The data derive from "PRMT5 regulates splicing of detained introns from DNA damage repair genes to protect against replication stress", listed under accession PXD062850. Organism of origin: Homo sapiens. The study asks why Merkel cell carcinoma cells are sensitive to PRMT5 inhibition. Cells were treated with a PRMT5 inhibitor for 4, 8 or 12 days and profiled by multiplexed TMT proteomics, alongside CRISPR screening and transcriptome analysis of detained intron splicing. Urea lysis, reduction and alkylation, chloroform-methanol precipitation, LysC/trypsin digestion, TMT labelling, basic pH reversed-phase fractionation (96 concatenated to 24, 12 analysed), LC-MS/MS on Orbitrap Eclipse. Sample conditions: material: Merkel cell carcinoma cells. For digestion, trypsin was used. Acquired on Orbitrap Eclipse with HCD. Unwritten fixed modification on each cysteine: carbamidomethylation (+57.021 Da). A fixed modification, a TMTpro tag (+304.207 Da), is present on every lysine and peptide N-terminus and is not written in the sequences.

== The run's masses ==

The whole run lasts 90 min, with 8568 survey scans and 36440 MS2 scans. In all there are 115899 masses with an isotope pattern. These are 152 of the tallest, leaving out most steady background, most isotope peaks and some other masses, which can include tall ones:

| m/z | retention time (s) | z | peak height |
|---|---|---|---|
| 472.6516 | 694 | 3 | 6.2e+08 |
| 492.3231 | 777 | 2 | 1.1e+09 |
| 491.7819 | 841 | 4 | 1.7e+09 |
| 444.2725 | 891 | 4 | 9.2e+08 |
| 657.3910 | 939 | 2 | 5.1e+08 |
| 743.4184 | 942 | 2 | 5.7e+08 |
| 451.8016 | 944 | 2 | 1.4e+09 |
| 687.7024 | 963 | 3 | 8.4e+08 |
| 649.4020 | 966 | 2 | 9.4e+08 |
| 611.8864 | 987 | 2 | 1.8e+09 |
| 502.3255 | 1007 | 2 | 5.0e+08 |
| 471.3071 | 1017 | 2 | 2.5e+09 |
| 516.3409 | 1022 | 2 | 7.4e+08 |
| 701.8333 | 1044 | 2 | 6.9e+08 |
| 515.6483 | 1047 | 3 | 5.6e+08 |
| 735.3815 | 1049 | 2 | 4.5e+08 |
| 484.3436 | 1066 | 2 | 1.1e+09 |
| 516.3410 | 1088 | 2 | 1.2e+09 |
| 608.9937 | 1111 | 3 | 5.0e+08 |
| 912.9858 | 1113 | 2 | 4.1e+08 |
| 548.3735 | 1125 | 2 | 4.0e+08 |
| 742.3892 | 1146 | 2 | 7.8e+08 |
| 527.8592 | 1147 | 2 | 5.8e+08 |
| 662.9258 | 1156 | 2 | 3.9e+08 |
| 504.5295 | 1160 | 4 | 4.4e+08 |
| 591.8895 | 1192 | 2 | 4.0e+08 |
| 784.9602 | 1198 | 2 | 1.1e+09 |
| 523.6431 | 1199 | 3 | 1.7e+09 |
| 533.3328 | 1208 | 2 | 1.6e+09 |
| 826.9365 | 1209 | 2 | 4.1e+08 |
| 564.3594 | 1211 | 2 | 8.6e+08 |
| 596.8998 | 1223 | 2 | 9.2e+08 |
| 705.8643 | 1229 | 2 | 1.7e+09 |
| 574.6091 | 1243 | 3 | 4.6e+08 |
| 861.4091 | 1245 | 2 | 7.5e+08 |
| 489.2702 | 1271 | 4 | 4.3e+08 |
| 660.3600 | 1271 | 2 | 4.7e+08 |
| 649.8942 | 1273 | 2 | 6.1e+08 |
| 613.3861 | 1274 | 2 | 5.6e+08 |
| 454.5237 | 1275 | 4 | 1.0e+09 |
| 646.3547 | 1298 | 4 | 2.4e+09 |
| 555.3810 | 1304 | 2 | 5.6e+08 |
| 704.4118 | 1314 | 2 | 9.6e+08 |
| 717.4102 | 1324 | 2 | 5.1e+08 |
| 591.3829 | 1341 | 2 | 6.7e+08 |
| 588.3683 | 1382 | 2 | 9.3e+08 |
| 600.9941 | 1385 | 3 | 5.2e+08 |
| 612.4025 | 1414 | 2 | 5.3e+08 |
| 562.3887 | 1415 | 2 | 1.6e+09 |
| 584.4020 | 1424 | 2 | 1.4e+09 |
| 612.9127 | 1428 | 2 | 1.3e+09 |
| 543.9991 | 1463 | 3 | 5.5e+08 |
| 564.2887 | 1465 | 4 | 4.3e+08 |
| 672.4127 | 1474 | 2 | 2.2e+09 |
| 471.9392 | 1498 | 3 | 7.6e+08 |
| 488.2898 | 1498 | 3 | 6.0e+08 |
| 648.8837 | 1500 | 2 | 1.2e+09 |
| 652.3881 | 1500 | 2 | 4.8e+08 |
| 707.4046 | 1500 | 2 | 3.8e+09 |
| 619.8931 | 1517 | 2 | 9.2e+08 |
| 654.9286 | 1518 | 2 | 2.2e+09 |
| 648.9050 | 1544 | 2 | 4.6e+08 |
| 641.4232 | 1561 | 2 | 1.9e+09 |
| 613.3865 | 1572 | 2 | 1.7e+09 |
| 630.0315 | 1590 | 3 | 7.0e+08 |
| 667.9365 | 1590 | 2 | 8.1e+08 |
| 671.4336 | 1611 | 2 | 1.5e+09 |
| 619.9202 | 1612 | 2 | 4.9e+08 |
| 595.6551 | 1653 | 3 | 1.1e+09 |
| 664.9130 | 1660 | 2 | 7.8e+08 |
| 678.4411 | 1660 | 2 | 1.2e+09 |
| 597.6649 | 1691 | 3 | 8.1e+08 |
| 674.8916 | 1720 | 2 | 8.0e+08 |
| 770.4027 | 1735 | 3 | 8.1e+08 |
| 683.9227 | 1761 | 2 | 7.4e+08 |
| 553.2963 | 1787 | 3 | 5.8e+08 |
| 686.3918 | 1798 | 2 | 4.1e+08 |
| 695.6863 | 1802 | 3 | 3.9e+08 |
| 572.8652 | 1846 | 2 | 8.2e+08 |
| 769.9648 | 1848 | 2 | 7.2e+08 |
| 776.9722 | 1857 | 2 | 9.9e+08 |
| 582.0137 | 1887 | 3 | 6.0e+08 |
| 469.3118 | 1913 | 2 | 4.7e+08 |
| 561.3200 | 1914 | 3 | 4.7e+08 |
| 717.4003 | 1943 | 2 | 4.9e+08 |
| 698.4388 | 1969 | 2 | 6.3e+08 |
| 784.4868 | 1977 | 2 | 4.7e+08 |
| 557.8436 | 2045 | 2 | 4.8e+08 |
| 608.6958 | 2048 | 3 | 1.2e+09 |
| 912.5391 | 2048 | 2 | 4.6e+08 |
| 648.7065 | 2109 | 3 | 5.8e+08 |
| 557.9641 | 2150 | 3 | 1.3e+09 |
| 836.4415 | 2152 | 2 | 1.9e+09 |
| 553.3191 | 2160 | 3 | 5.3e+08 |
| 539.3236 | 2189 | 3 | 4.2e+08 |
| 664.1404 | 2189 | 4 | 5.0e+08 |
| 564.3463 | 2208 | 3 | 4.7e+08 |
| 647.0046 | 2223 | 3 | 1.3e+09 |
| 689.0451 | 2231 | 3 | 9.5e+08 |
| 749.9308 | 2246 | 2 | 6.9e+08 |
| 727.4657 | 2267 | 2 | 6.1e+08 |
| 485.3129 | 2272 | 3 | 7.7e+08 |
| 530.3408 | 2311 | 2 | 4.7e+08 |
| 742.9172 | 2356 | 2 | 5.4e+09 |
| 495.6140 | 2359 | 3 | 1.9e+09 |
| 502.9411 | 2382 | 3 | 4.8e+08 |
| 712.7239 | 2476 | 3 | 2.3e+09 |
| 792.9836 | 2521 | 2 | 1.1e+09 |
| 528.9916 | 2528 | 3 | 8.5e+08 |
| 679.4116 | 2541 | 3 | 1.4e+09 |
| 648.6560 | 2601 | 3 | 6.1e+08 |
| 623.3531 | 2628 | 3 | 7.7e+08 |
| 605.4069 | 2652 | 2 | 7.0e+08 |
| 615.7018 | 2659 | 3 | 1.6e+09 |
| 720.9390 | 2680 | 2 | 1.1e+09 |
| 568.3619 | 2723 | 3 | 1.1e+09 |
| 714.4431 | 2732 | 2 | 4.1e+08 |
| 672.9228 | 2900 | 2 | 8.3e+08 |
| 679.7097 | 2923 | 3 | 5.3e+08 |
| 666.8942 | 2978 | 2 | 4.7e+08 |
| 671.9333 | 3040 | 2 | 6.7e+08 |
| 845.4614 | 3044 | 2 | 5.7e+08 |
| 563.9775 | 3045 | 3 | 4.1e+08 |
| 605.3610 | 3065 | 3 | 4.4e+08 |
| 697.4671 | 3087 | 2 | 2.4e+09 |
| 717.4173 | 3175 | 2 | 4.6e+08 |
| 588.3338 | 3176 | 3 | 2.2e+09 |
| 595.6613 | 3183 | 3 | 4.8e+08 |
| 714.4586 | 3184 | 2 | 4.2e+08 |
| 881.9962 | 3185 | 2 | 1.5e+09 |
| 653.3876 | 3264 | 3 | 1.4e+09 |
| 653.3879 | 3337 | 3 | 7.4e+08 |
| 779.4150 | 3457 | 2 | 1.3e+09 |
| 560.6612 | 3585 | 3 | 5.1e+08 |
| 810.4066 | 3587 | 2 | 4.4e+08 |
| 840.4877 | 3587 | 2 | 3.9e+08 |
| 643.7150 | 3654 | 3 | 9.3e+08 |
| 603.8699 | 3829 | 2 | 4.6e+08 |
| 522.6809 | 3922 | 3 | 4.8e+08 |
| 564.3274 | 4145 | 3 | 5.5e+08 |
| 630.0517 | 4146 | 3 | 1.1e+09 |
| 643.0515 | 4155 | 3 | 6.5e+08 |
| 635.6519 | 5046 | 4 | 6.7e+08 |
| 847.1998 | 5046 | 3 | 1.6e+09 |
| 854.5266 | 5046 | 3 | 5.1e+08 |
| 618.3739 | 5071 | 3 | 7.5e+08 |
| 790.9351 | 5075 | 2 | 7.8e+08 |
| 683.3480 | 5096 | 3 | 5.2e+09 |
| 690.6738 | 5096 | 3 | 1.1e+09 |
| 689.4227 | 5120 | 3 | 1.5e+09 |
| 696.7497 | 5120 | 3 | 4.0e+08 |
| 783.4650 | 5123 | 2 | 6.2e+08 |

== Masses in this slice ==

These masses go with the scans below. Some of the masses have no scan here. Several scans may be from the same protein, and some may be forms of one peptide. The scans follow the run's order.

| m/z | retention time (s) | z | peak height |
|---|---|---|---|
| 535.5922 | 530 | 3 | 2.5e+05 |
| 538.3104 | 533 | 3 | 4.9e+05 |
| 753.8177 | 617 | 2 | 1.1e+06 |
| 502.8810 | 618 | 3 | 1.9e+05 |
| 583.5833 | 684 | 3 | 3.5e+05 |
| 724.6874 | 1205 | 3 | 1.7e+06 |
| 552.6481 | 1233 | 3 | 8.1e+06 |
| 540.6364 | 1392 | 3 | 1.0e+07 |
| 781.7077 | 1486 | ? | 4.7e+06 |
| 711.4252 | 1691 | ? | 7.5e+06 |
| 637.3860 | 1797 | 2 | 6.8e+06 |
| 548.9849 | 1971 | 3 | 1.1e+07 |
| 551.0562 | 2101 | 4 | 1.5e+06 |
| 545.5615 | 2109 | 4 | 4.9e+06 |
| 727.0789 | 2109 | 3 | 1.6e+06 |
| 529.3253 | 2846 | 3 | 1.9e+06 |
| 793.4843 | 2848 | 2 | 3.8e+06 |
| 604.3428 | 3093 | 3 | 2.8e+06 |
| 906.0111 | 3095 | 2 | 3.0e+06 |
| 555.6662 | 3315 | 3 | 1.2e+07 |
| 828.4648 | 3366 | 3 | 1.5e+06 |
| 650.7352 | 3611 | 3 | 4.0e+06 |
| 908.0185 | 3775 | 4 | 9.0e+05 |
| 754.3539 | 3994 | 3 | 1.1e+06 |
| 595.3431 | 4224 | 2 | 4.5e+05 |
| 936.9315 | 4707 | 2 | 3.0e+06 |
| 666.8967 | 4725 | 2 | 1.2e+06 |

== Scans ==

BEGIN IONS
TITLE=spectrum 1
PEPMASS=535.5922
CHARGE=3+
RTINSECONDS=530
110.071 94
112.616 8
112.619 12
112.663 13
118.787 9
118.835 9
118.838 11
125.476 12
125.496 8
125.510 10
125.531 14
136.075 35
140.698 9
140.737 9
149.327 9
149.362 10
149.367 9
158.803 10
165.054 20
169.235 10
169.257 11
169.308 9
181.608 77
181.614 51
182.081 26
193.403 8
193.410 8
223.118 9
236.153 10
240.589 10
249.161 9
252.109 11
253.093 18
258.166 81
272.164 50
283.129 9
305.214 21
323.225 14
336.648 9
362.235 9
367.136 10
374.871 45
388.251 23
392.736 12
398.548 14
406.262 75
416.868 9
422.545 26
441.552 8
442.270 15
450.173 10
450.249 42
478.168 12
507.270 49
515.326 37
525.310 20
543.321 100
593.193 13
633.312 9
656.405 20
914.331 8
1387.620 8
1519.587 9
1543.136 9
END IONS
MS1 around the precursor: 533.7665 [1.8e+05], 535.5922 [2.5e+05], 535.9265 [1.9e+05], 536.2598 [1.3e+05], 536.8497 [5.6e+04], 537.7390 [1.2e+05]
First choice: THIQDNHDGTY
ID confidence: 99%
Runners-up: none close
From: Filamin-A (FLNA, P21333)
Peak assignments: {"imm H": 110.071, "imm Y": 136.075, "y1": 182.081, "int. NH": 252.109, "int. HD": 253.093, "b2++": 272.164, "y2": 283.129, "cleaved tag": 305.214, "int. DNH": 367.136, "b4++": 392.736, "b1": 406.262, "b5++": 450.249, "b6++": 507.270, "a2": 515.326, "b2-H2O": 525.310, "b2": 543.321, "b8++": 633.312, "b3": 656.405}

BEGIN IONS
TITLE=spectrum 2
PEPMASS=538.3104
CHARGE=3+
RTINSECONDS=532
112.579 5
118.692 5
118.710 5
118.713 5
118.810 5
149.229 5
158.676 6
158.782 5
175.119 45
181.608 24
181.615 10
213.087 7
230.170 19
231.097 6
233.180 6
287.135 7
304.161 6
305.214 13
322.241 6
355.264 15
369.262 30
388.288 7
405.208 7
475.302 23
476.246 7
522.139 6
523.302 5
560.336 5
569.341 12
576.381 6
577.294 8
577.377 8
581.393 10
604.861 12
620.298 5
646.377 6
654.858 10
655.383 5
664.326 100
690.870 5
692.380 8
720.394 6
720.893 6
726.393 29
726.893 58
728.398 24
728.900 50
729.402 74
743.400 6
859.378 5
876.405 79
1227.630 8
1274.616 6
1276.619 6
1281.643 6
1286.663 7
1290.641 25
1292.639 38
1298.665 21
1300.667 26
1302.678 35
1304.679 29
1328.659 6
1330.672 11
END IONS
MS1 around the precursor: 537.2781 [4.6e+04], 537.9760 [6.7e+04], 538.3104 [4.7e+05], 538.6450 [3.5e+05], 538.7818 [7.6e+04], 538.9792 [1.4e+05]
First choice: KPDSTATER
ID confidence: 99%
Runners-up: none close
From: Serum response factor-binding protein 1 (SRFBP1, Q8NEF9)
Peak assignments: {"y1": 175.119, "y2-NH3": 287.135, "y2": 304.161, "cleaved tag": 305.214, "b1++": 369.262, "y3": 405.208, "b3++": 475.302, "y4": 476.246, "b5-H2O++": 560.336, "b5++": 569.341, "y5": 577.294, "b6++": 604.861, "b7-H2O++": 646.377, "b7++": 655.383, "y6": 664.326, "y8-NH3": 859.378, "y8": 876.405}

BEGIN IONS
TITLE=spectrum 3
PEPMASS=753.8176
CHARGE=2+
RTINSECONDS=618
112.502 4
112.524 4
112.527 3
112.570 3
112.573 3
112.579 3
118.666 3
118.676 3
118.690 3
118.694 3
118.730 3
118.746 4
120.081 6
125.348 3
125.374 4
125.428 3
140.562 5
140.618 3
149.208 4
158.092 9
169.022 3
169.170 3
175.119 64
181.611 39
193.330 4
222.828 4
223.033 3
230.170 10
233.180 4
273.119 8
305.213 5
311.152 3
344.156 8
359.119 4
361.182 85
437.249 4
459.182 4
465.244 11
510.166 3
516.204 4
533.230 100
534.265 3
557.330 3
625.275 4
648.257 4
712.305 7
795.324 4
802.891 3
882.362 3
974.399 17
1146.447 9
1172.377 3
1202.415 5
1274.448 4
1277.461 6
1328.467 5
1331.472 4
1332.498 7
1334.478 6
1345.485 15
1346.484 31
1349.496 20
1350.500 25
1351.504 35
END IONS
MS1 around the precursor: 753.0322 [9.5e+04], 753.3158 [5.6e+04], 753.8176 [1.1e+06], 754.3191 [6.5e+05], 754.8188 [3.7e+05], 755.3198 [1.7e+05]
First choice: CCSFDGDADR
ID confidence: 99%
Runners-up: none close
From: Phosphoacetylglucosamine mutase (PGM3, O95394)
Peak assignments: {"imm F": 120.081, "y1-NH3": 158.092, "y1": 175.119, "y2-NH3": 273.119, "cleaved tag": 305.213, "y3-NH3": 344.156, "int. DGDA": 359.119, "y3": 361.182, "a1": 437.249, "y4-NH3": 459.182, "b1": 465.244, "int. CSFD": 510.166, "y5-NH3": 516.204, "y5": 533.230, "b2": 625.275, "y6": 648.257, "b3": 712.305, "y7": 795.324, "y8": 882.362, "b5": 974.399, "b7": 1146.447}

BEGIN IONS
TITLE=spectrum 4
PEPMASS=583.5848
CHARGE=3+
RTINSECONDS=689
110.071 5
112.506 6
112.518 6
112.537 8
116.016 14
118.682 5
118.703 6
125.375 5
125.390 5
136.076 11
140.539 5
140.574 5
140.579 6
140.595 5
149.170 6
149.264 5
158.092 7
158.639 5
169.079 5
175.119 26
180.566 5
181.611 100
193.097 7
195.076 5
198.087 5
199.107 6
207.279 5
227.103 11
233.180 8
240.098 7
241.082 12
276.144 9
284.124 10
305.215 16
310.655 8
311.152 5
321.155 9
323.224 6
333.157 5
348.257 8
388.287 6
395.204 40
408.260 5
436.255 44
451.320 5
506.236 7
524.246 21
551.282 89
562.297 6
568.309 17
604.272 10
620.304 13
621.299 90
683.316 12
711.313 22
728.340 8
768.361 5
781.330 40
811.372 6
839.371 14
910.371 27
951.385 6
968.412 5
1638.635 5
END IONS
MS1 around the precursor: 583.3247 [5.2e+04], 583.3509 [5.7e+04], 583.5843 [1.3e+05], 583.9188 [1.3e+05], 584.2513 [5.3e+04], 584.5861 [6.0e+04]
First choice: MDCQECPEGYR
ID confidence: 99%
Runners-up: none close
From: Filamin-A (FLNA, P21333)
Peak assignments: {"imm Y": 136.076, "y1-NH3": 158.092, "y1": 175.119, "int. PE-CO": 199.107, "int. PE": 227.103, "int. PEG": 284.124, "cleaved tag": 305.215, "y5++": 311.152, "y2-NH3": 321.155, "y3": 395.204, "a1": 408.260, "b1": 436.255, "y4-H2O": 506.236, "y4": 524.246, "b2": 551.282, "y5-NH3": 604.272, "y5": 621.299, "a3": 683.316, "b3": 711.313, "y6": 781.330, "a4": 811.372, "b4": 839.371, "y7": 910.371, "b5-NH3": 951.385, "b5": 968.412}

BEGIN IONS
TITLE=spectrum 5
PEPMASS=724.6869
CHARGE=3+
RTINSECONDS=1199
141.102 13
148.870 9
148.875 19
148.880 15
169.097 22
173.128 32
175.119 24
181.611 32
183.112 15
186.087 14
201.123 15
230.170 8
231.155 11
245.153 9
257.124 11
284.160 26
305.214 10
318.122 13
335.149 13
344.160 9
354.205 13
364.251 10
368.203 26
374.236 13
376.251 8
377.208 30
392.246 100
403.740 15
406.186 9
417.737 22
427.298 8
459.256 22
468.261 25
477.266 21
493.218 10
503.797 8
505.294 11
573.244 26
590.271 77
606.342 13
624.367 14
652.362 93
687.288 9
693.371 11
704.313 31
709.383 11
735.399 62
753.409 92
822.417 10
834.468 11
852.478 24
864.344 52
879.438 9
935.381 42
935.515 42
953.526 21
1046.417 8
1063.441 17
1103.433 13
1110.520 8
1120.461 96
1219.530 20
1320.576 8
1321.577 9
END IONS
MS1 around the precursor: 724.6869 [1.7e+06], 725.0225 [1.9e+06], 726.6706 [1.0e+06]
First choice: SPYTVTVGQACNPSACR
ID confidence: 99%
Runners-up: none close
From: Filamin-A (FLNA, P21333)
Peak assignments: {"int. TV-CO": 173.128, "y1": 175.119, "int. TV-H2O": 183.112, "int. GQ": 186.087, "int. TV": 201.123, "int. GQA": 257.124, "cleaved tag": 305.214, "y2-NH3": 318.122, "y2": 335.149, "a1": 364.251, "b1": 392.246, "y3": 406.186, "y4": 493.218, "y5-NH3": 573.244, "y5": 590.271, "a3": 624.367, "b3": 652.362, "y6-NH3": 687.288, "y6": 704.313, "b4-H2O": 735.399, "b4": 753.409, "b5-H2O": 834.468, "b5": 852.478, "y7": 864.344, "y8": 935.381, "b6-H2O": 935.515, "b6": 953.526, "y9-NH3": 1046.417, "y9": 1063.441, "y10-NH3": 1103.433, "y10": 1120.461, "y11": 1219.530, "y12": 1320.576, "y12 13C": 1321.577}

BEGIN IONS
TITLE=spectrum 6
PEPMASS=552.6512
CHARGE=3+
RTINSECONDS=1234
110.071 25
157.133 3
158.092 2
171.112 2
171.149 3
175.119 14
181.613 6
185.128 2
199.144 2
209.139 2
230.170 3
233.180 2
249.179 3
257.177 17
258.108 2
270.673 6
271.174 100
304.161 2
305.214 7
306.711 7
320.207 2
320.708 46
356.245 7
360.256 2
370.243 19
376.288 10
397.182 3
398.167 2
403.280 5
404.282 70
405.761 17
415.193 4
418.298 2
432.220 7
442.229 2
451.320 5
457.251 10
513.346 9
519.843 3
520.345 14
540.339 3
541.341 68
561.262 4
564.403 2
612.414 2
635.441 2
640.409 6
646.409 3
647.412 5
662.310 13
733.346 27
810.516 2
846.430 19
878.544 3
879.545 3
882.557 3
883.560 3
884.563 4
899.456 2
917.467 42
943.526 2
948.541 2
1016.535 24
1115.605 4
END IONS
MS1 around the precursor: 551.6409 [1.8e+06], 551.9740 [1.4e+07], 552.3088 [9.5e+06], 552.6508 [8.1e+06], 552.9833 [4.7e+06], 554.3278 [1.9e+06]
First choice: VHVVALATEQER
ID confidence: 99%
Runners-up: none close
From: Autophagy-related protein 101 (ATG101, Q9BSB4)
Peak assignments: {"imm H": 110.071, "int. AL-CO": 157.133, "y1-NH3": 158.092, "int. VA": 171.112, "int. VV-CO": 171.149, "y1": 175.119, "int. AL": 185.128, "int. VV": 199.144, "int. EQ": 258.108, "b2++": 271.174, "y2": 304.161, "cleaved tag": 305.214, "b3++": 320.708, "b4++": 370.243, "a1": 376.288, "b1": 404.282, "b5++": 405.761, "y3-NH3": 415.193, "y3": 432.220, "a2": 513.346, "b2": 541.341, "y4": 561.262, "a3": 612.414, "b3": 640.409, "y5": 662.310, "y6": 733.346, "b5": 810.516, "y7": 846.430, "y8-H2O": 899.456, "y8": 917.467, "y9": 1016.535, "y10": 1115.605}

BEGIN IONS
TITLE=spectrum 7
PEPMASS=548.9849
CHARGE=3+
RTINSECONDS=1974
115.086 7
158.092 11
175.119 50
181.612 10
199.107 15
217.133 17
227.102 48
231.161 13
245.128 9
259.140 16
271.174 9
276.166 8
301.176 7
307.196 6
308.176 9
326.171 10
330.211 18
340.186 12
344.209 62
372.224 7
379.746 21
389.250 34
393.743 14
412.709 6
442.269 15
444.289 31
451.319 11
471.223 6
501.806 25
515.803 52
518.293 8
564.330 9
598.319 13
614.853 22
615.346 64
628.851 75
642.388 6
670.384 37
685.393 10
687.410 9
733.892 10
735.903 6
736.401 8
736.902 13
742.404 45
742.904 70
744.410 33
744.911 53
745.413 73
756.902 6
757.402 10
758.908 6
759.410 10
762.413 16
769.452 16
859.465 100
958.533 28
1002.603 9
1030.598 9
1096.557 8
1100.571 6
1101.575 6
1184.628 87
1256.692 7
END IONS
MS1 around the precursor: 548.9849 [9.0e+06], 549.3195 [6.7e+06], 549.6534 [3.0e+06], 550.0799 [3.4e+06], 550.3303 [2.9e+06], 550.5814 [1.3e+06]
First choice: RPEVPFPEITR
ID confidence: 99%
Runners-up: none close
From: High mobility group protein 20A (HMG20A, Q9NP66)
Peak assignments: {"y1-NH3": 158.092, "y1": 175.119, "int. PE-CO": 199.107, "int. PF-CO": 217.133, "int. PE": 227.102, "b1++": 231.161, "int. PF": 245.128, "y2-NH3": 259.140, "b2-NH3++": 271.174, "y2": 276.166, "y5++": 308.176, "int. PEV": 326.171, "int. PEI": 340.186, "b3++": 344.209, "y3-NH3": 372.224, "y3": 389.250, "b4++": 393.743, "b5++": 442.269, "int. PFPE": 471.223, "b6++": 515.803, "y4": 518.293, "b7++": 564.330, "y5-NH3": 598.319, "y5": 615.346, "b8++": 628.851, "b3-NH3": 670.384, "b9++": 685.393, "b3": 687.410, "y6-H2O": 744.410, "y6": 762.413, "b4-NH3": 769.452, "y7": 859.465, "y8": 958.533, "a6": 1002.603, "b6": 1030.598, "y10": 1184.628, "b8": 1256.692}

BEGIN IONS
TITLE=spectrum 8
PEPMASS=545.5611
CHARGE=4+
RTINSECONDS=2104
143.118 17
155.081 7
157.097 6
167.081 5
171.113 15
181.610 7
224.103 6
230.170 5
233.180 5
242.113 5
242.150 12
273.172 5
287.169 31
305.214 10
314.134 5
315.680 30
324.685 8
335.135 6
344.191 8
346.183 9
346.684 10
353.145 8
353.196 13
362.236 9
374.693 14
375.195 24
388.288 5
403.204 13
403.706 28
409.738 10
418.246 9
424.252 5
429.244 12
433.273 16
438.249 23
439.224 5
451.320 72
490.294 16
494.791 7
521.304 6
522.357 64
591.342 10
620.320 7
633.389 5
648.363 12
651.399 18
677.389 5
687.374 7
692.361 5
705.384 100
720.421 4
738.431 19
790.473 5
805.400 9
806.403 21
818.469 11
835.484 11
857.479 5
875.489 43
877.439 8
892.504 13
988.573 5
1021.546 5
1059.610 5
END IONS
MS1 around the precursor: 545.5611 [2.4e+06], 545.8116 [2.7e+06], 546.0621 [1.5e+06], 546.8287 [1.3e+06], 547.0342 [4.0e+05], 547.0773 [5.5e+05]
First choice: GAGTGGLGLAVEGPSEAK
ID confidence: 99%
Runners-up: none close
From: Filamin-A (FLNA, P21333)
Peak assignments: {"int. GL-CO": 143.118, "int. GP": 155.081, "int. GL": 171.113, "int. GPS-H2O": 224.103, "int. GPS": 242.113, "int. GLA": 242.150, "cleaved tag": 305.214, "int. PSE": 314.134, "b1": 362.236, "y5++": 418.246, "b2": 433.273, "y1": 451.320, "b3": 490.294, "y2": 522.357, "b4": 591.342, "y3-H2O": 633.389, "b5": 648.363, "y3": 651.399, "a6": 677.389, "b6-H2O": 687.374, "b6": 705.384, "y4-H2O": 720.421, "y4": 738.431, "a7": 790.473, "b7": 818.469, "y5": 835.484, "b8-H2O": 857.479, "b8": 875.489, "y6": 892.504, "b9": 988.573, "y7": 1021.546, "b10": 1059.610}

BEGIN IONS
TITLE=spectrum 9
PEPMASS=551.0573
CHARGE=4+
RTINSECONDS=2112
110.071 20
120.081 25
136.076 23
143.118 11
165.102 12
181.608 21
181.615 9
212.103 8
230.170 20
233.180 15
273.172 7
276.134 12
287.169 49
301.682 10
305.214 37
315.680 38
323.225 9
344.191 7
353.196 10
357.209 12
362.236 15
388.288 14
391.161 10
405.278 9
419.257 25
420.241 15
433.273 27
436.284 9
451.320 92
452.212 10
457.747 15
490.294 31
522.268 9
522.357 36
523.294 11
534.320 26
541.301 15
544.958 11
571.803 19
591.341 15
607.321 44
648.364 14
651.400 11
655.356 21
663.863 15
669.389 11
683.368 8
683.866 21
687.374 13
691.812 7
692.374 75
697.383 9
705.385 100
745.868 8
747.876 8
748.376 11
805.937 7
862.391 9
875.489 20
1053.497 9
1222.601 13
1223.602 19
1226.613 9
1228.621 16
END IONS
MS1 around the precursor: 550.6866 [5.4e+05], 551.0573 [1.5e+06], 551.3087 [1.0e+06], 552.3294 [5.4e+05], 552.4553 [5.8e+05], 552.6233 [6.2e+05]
Against scan 8, the neutral mass is about 21.98 Da heavier. Shared peaks include scan 8's b3, b4, b5, b6, b8, y1, y2 and y3.
First choice: GAGTGGLGLAVEGPSEAK with a sodium ion in place of a proton (+21.982 Da); the site is not settled
ID confidence: 90%
Runners-up: none close
From: Filamin-A (FLNA, P21333)
Peak assignments: {"cleaved tag": 305.214, "b1": 362.236, "a2": 405.278, "b2": 433.273, "y1": 451.320, "b3": 490.294, "y7++": 522.268, "y2": 522.357, "y8++": 571.803, "b4": 591.341, "y9++": 607.321, "b5": 648.364, "y3": 651.400, "y10-NH3++": 655.356, "y10++": 663.863, "y11-H2O++": 683.368, "y11-NH3++": 683.866, "b6-H2O": 687.374, "y11++": 692.374, "b6": 705.385, "y14++": 805.937, "b8": 875.489}

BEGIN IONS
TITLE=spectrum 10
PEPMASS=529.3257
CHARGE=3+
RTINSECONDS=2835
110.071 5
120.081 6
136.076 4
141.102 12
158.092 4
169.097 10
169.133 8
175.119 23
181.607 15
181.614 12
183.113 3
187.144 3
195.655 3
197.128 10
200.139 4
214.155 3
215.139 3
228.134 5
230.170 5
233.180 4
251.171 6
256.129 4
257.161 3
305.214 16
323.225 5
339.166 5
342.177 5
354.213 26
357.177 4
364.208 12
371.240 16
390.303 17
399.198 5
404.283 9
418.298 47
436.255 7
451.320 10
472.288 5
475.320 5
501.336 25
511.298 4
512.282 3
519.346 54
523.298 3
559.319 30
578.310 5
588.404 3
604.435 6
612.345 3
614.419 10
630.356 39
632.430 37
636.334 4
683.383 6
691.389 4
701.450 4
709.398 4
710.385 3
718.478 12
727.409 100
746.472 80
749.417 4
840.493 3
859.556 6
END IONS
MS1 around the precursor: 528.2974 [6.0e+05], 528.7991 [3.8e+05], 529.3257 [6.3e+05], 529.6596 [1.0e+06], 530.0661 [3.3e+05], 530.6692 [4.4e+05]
First choice: ITLNLPASTPVR
ID confidence: 99%
Runners-up: none close
From: Ubiquitin carboxyl-terminal hydrolase 47 (USP47, Q96K76)
Peak assignments: {"int. PA-CO": 141.102, "y1-NH3": 158.092, "int. PA": 169.097, "int. PV-CO": 169.133, "y1": 175.119, "int. TL-CO": 187.144, "int. PV": 197.128, "int. TL": 215.139, "y4-NH3++": 228.134, "int. PAS": 256.129, "y2-NH3": 257.161, "cleaved tag": 305.214, "y3-NH3": 354.213, "int. PAST": 357.177, "y7++": 364.208, "y3": 371.240, "a1": 390.303, "b1": 418.298, "y4": 472.288, "b2-H2O": 501.336, "b2": 519.346, "y5": 559.319, "a3": 604.435, "y6-H2O": 612.345, "b3-H2O": 614.419, "y6": 630.356, "b3": 632.430, "y7-H2O": 709.398, "y7-NH3": 710.385, "a4": 718.478, "y7": 727.409, "b4": 746.472, "y8": 840.493, "b5": 859.556}

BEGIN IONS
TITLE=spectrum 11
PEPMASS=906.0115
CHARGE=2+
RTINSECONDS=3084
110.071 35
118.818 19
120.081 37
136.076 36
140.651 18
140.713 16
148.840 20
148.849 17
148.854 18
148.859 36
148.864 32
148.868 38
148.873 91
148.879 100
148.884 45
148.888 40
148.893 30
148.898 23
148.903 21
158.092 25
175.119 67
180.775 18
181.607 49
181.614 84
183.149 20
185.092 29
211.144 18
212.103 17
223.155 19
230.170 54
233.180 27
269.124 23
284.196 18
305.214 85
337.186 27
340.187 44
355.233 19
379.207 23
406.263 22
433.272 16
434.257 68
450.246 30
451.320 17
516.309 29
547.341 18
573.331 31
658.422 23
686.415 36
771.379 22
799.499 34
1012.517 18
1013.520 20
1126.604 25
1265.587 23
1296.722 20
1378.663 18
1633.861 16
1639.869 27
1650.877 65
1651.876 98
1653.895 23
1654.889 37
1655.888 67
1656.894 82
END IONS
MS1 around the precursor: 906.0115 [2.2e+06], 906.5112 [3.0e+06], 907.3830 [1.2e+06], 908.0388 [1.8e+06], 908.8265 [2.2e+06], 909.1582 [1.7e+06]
First choice: PNGLILQYGTAGFR
ID confidence: 99%
Runners-up: none close
From: Phosphoacetylglucosamine mutase (PGM3, O95394)
Peak assignments: {"imm F": 120.081, "imm Y": 136.076, "y1-NH3": 158.092, "y1": 175.119, "cleaved tag": 305.214, "y3": 379.207, "y4": 450.246, "b2": 516.309, "b3": 573.331, "a4": 658.422, "b4": 686.415, "y7": 771.379, "b5": 799.499, "y9": 1012.517, "y9 13C": 1013.520}

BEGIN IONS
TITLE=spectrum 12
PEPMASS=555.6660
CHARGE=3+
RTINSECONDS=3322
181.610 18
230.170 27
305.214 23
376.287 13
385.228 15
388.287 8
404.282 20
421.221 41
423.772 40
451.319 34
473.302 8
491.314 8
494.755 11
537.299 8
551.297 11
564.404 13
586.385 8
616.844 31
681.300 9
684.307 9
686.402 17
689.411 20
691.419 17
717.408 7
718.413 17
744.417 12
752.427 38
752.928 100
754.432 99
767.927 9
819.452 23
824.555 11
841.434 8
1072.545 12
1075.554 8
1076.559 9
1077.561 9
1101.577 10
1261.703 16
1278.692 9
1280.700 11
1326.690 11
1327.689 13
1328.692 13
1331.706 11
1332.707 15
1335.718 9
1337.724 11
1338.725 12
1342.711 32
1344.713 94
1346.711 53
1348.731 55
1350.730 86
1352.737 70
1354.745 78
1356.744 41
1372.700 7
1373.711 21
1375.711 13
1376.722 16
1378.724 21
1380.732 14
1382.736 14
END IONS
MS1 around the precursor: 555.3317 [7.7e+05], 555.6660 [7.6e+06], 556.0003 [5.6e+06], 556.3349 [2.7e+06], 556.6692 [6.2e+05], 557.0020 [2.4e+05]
First choice: VSVNDFIIK plus a sodium ion in place of a proton (+21.982 Da), site not determined
ID confidence: 40%
Runners-up: none close
From: Pyruvate dehydrogenase protein X component, mitochondrial (PDHX, O00330), if the peptide is right
Peak assignments: {"cleaved tag": 305.214, "a1": 376.287, "b1": 404.282, "y1": 451.319, "b2-H2O": 473.302, "b2": 491.314, "y2": 564.404, "y4": 824.555, "b5": 841.434, "b7": 1101.577, "y8": 1261.703}

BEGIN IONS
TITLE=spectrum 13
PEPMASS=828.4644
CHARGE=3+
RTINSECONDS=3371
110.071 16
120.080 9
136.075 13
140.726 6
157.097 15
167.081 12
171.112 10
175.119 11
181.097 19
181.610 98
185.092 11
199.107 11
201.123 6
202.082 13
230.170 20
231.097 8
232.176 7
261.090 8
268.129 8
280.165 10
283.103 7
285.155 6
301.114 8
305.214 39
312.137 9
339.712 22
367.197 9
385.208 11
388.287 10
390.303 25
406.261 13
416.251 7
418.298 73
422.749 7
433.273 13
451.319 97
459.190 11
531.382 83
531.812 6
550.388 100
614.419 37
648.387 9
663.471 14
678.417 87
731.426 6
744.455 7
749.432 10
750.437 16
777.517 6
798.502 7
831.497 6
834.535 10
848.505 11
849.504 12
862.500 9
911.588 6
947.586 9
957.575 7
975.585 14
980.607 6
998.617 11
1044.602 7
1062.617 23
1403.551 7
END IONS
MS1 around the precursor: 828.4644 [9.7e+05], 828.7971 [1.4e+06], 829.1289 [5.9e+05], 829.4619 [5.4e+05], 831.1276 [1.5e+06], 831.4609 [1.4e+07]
First choice: ILM[+15.9949]PSLSPTMEEGNIVK
ID confidence: 99%
Runners-up: none close
From: Pyruvate dehydrogenase protein X component, mitochondrial (PDHX, O00330)
Peak assignments: {"int. PS-CO": 157.097, "int. PS-H2O": 167.081, "int. PT-CO": 171.112, "int. PT-H2O": 181.097, "int. PS": 185.092, "int. PT": 199.107, "int. SL": 201.123, "int. ME": 261.090, "int. EGN-H2O": 283.103, "int. GNI": 285.155, "int. EGN": 301.114, "cleaved tag": 305.214, "int. PSLS": 385.208, "a1": 390.303, "b1": 418.298, "y1": 451.319, "int. PTME": 459.190, "b2": 531.382, "y2": 550.388, "b3-CH4SO": 614.419, "y3": 663.471, "b3": 678.417, "y4": 777.517, "b5-CH4SO": 798.502, "y5": 834.535, "b5": 862.500, "b6-CH4SO": 911.588, "a6": 947.586, "b6-H2O": 957.575, "b6": 975.585, "b7-CH4SO": 998.617, "b7-H2O": 1044.602, "b7": 1062.617}

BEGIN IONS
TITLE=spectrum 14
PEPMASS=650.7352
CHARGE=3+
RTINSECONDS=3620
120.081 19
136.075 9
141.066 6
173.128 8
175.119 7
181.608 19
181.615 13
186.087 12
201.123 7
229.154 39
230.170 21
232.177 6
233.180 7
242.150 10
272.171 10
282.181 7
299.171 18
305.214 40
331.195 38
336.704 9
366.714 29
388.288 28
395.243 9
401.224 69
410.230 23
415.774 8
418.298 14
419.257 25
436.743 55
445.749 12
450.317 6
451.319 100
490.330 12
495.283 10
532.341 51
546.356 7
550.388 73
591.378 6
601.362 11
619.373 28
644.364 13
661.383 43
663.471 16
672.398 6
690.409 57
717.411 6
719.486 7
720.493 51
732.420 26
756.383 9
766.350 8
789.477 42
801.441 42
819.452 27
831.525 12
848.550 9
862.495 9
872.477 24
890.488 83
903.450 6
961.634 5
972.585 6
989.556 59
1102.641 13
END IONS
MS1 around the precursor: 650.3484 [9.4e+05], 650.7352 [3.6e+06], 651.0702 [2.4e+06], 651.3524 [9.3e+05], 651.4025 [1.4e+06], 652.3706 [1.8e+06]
First choice: NLEASAVIQGLVK
ID confidence: 99%
Runners-up: none close
From: WD repeat-containing protein 75 (WDR75, Q8IWA0)
Peak assignments: {"int. QG": 186.087, "int. IQ": 242.150, "int. IQG": 299.171, "cleaved tag": 305.214, "b1": 419.257, "y1": 451.319, "b2": 532.341, "y2": 550.388, "b3": 661.383, "y3": 663.471, "y4": 720.493, "b4": 732.420, "b5-H2O": 801.441, "b5": 819.452, "y5-NH3": 831.525, "y5": 848.550, "a6": 862.495, "b6-H2O": 872.477, "b6": 890.488, "y6": 961.634, "b7": 989.556, "b8": 1102.641}

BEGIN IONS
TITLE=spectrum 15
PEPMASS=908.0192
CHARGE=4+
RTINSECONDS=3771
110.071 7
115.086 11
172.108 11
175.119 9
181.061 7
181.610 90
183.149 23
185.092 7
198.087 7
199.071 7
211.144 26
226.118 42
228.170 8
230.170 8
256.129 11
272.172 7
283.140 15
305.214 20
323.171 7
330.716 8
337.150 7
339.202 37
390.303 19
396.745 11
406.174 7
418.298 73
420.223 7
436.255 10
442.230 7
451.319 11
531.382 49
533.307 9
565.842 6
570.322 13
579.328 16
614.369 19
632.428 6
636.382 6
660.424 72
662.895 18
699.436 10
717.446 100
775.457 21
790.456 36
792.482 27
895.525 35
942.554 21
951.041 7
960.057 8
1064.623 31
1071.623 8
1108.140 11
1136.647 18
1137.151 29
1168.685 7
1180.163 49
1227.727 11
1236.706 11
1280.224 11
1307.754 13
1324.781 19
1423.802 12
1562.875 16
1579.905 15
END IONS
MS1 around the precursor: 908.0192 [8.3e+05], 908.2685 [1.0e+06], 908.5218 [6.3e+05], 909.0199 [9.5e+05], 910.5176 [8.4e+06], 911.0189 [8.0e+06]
First choice: ILEGPQQSLSGSPLQPIPASPPPQIPPGLRPR
ID confidence: 99%
Runners-up: none close
From: DNA-directed RNA polymerase I subunit RPA34 (POLR1G, O15446)
Peak assignments: {"y1": 175.119, "int. PL-CO": 183.149, "int. SP": 185.092, "int. PL": 211.144, "int. PQ": 226.118, "int. PAS": 256.129, "y2": 272.172, "int. GPQ": 283.140, "cleaved tag": 305.214, "int. PPQ": 323.171, "int. PLQ": 339.202, "a1": 390.303, "y7++": 396.745, "b1": 418.298, "int. PPPQ": 420.223, "int. PLQP": 436.255, "b2": 531.382, "int. PPPQI": 533.307, "y10++": 565.842, "y11++": 614.369, "a3": 632.428, "b3": 660.424, "y12++": 662.895, "b4-H2O": 699.436, "b4": 717.446, "y7-NH3": 775.457, "y15++": 790.456, "y7": 792.482, "y17++": 895.525, "b6": 942.554, "y18-NH3++": 951.041, "y20++": 1064.623, "y21++": 1108.140, "y22++": 1136.647, "y22++ 13C": 1137.151, "y23++": 1180.163, "y11": 1227.727, "y24++": 1236.706, "y25++": 1280.224, "y12-NH3": 1307.754, "y12": 1324.781, "y15-NH3": 1562.875, "y15": 1579.905}

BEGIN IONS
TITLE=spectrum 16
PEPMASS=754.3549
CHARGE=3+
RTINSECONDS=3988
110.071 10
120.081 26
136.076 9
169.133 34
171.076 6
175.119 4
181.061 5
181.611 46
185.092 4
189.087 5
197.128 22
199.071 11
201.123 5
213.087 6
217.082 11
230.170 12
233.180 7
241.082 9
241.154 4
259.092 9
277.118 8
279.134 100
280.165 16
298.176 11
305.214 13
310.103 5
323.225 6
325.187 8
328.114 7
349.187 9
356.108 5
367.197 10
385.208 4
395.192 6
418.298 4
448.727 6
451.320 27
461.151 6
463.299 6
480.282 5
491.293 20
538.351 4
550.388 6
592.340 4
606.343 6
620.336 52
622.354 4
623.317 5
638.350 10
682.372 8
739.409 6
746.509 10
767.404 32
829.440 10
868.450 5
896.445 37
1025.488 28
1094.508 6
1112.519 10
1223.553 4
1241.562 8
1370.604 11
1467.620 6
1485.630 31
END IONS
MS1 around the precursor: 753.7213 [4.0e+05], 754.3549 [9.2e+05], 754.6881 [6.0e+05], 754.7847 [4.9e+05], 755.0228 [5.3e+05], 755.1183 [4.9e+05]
First choice: WEFEESEEDPVTSIPY
ID confidence: 99%
Runners-up: none close
From: Ubiquitin carboxyl-terminal hydrolase 47 (USP47, Q96K76)
Peak assignments: {"imm F": 120.081, "imm Y": 136.076, "int. PV-CO": 169.133, "int. TS-H2O": 171.076, "int. DP-CO": 185.092, "int. TS": 189.087, "int. PV": 197.128, "int. ES-H2O": 199.071, "int. VT": 201.123, "int. DP": 213.087, "int. ES": 217.082, "int. EE-H2O": 241.082, "int. EE": 259.092, "int. EF": 277.118, "y2": 279.134, "int. PVT-H2O": 280.165, "int. PVT": 298.176, "cleaved tag": 305.214, "int. PVTS": 385.208, "int. SEED": 461.151, "a1": 463.299, "b1": 491.293, "a2": 592.340, "b2": 620.336, "a3": 739.409, "b3": 767.404, "a4": 868.450, "b4": 896.445, "b5": 1025.488, "b6-H2O": 1094.508, "b6": 1112.519, "b7-H2O": 1223.553, "b7": 1241.562, "b8": 1370.604, "b9-H2O": 1467.620, "b9": 1485.630}

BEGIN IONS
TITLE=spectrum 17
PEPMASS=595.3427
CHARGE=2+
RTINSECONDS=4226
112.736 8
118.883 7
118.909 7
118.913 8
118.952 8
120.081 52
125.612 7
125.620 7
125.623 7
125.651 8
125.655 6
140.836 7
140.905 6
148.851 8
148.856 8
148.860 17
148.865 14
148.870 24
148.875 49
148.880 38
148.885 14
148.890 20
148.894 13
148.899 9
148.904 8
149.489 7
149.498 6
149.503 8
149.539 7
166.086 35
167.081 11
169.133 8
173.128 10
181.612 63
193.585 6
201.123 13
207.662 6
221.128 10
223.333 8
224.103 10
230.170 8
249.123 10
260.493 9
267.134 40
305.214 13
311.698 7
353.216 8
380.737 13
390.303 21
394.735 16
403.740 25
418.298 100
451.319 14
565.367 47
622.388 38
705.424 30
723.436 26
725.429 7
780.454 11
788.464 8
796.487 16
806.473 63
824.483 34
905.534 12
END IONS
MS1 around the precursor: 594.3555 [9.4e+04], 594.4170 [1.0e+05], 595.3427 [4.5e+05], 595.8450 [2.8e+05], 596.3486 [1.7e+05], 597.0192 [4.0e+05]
First choice: LFGTTVTF
ID confidence: 99%
Runners-up: none close
From: V-type proton ATPase subunit S1 (ATP6AP1, Q15904)
Peak assignments: {"imm F": 120.081, "y1": 166.086, "int. TV-CO": 173.128, "int. TV": 201.123, "y2-H2O": 249.123, "y2": 267.134, "cleaved tag": 305.214, "a1": 390.303, "b1": 418.298, "b2": 565.367, "b3": 622.388, "b4-H2O": 705.424, "b4": 723.436, "a5": 796.487, "b5-H2O": 806.473, "b5": 824.483, "b6-H2O": 905.534}

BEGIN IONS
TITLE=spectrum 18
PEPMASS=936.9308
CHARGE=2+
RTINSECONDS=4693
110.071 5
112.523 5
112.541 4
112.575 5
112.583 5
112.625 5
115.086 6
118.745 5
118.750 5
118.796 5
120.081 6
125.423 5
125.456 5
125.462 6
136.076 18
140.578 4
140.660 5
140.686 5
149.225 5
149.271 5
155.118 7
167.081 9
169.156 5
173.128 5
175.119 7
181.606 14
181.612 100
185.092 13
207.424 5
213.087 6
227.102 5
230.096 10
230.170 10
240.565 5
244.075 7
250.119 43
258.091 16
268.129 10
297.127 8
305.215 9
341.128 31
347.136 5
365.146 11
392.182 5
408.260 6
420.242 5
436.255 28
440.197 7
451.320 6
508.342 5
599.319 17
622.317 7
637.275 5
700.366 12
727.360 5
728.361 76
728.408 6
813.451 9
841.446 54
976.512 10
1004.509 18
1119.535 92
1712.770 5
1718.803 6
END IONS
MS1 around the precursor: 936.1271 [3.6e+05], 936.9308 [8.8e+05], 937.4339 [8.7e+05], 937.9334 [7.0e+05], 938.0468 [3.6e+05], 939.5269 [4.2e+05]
First choice: MYELYDPCTVMF
ID confidence: 99%
Runners-up: none close
From: Thioredoxin-like protein 4A (TXNL4A, P83876)
Peak assignments: {"imm F": 120.081, "imm Y": 136.076, "y2": 297.127, "cleaved tag": 305.215, "int. LYD": 392.182, "a1": 408.260, "b1": 436.255, "b2": 599.319, "a3": 700.366, "b3": 728.361, "a4": 813.451, "b4": 841.446, "a5": 976.512, "b5": 1004.509, "b6": 1119.535}

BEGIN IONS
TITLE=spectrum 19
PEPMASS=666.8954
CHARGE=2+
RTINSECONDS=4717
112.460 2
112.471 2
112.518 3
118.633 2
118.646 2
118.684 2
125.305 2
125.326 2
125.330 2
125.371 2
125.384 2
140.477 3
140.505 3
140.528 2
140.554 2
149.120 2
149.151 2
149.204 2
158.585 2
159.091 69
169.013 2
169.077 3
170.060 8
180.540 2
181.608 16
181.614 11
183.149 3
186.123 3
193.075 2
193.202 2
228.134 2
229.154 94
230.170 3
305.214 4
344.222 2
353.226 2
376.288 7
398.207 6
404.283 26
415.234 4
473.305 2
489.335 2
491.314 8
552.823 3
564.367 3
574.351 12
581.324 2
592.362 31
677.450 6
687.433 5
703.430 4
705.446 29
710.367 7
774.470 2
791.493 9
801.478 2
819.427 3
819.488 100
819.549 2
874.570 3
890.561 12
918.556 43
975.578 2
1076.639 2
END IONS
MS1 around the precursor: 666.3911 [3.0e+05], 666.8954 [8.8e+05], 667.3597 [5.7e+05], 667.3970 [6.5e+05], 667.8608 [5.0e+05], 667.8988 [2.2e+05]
First choice: VSTLNVWPL
ID confidence: 99%
Runners-up: none close
From: Ubiquitin carboxyl-terminal hydrolase 47 (USP47, Q96K76)
Peak assignments: {"imm W": 159.091, "int. LN": 228.134, "y2": 229.154, "cleaved tag": 305.214, "a1": 376.288, "b1": 404.283, "y3": 415.234, "b2-H2O": 473.305, "b2": 491.314, "a3": 564.367, "b3-H2O": 574.351, "b3": 592.362, "a4": 677.450, "b4-H2O": 687.433, "b4": 705.446, "a5": 791.493, "b5-H2O": 801.478, "b5": 819.488, "a6": 890.561, "b6": 918.556}

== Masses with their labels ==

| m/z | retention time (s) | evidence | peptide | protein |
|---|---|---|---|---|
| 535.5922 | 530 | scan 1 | THIQDNHDGTY | FLNA |
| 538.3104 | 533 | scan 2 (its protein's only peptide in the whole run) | KPDSTATER | SRFBP1 (rests on one peptide) |
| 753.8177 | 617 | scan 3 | CCSFDGDADR | PGM3 |
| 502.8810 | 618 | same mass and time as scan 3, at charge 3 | CCSFDGDADR | PGM3 |
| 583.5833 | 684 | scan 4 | MDCQECPEGYR | FLNA |
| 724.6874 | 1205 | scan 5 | SPYTVTVGQACNPSACR | FLNA |
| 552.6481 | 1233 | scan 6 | VHVVALATEQER | ATG101 |
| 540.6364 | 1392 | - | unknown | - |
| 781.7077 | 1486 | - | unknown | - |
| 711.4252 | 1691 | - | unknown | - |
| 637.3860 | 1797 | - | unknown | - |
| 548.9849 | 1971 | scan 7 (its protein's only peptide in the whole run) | RPEVPFPEITR | HMG20A (rests on one peptide) |
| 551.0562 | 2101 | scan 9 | GAGTGGLGLAVEGPSEAK + a sodium ion in place of a proton (+21.982 Da) (site open) | FLNA |
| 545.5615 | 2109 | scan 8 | GAGTGGLGLAVEGPSEAK | FLNA |
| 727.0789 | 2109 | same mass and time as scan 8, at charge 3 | GAGTGGLGLAVEGPSEAK | FLNA |
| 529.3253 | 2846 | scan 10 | ITLNLPASTPVR | USP47 |
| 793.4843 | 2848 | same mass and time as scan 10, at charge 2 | ITLNLPASTPVR | USP47 |
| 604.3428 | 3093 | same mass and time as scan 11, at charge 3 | PNGLILQYGTAGFR | PGM3 |
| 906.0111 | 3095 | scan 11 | PNGLILQYGTAGFR | PGM3 |
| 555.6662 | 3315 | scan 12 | VSVNDFIIK plus a sodium ion in place of a proton (+21.982 Da), site not determined (only a guess) | PDHX, if the peptide is right |
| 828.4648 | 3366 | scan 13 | ILM[+15.9949]PSLSPTMEEGNIVK | PDHX |
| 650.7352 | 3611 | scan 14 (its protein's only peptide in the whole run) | NLEASAVIQGLVK | WDR75 (rests on one peptide) |
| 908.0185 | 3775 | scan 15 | ILEGPQQSLSGSPLQPIPASPPPQIPPGLRPR | POLR1G |
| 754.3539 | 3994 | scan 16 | WEFEESEEDPVTSIPY | USP47 |
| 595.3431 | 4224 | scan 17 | LFGTTVTF | ATP6AP1 |
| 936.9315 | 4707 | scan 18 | MYELYDPCTVMF | TXNL4A |
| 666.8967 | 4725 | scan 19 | VSTLNVWPL | USP47 |

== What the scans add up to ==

- Scans 1, 4, 5, 8 and 9: 4 peptides of Filamin-A (FLNA, P21333). These scans cover residues 468-484, 1382-1399, 1594-1604 and 2474-2484 of its 2647 residues.
- Scans 3 and 11: 2 peptides of Phosphoacetylglucosamine mutase (PGM3, O95394). These scans cover residues 16-29 and 272-281 of its 542 residues.
- Scans 10, 16 and 19: 3 peptides of Ubiquitin carboxyl-terminal hydrolase 47 (USP47, Q96K76). These scans cover residues 60-71, 219-234 and 1298-1306 of its 1375 residues.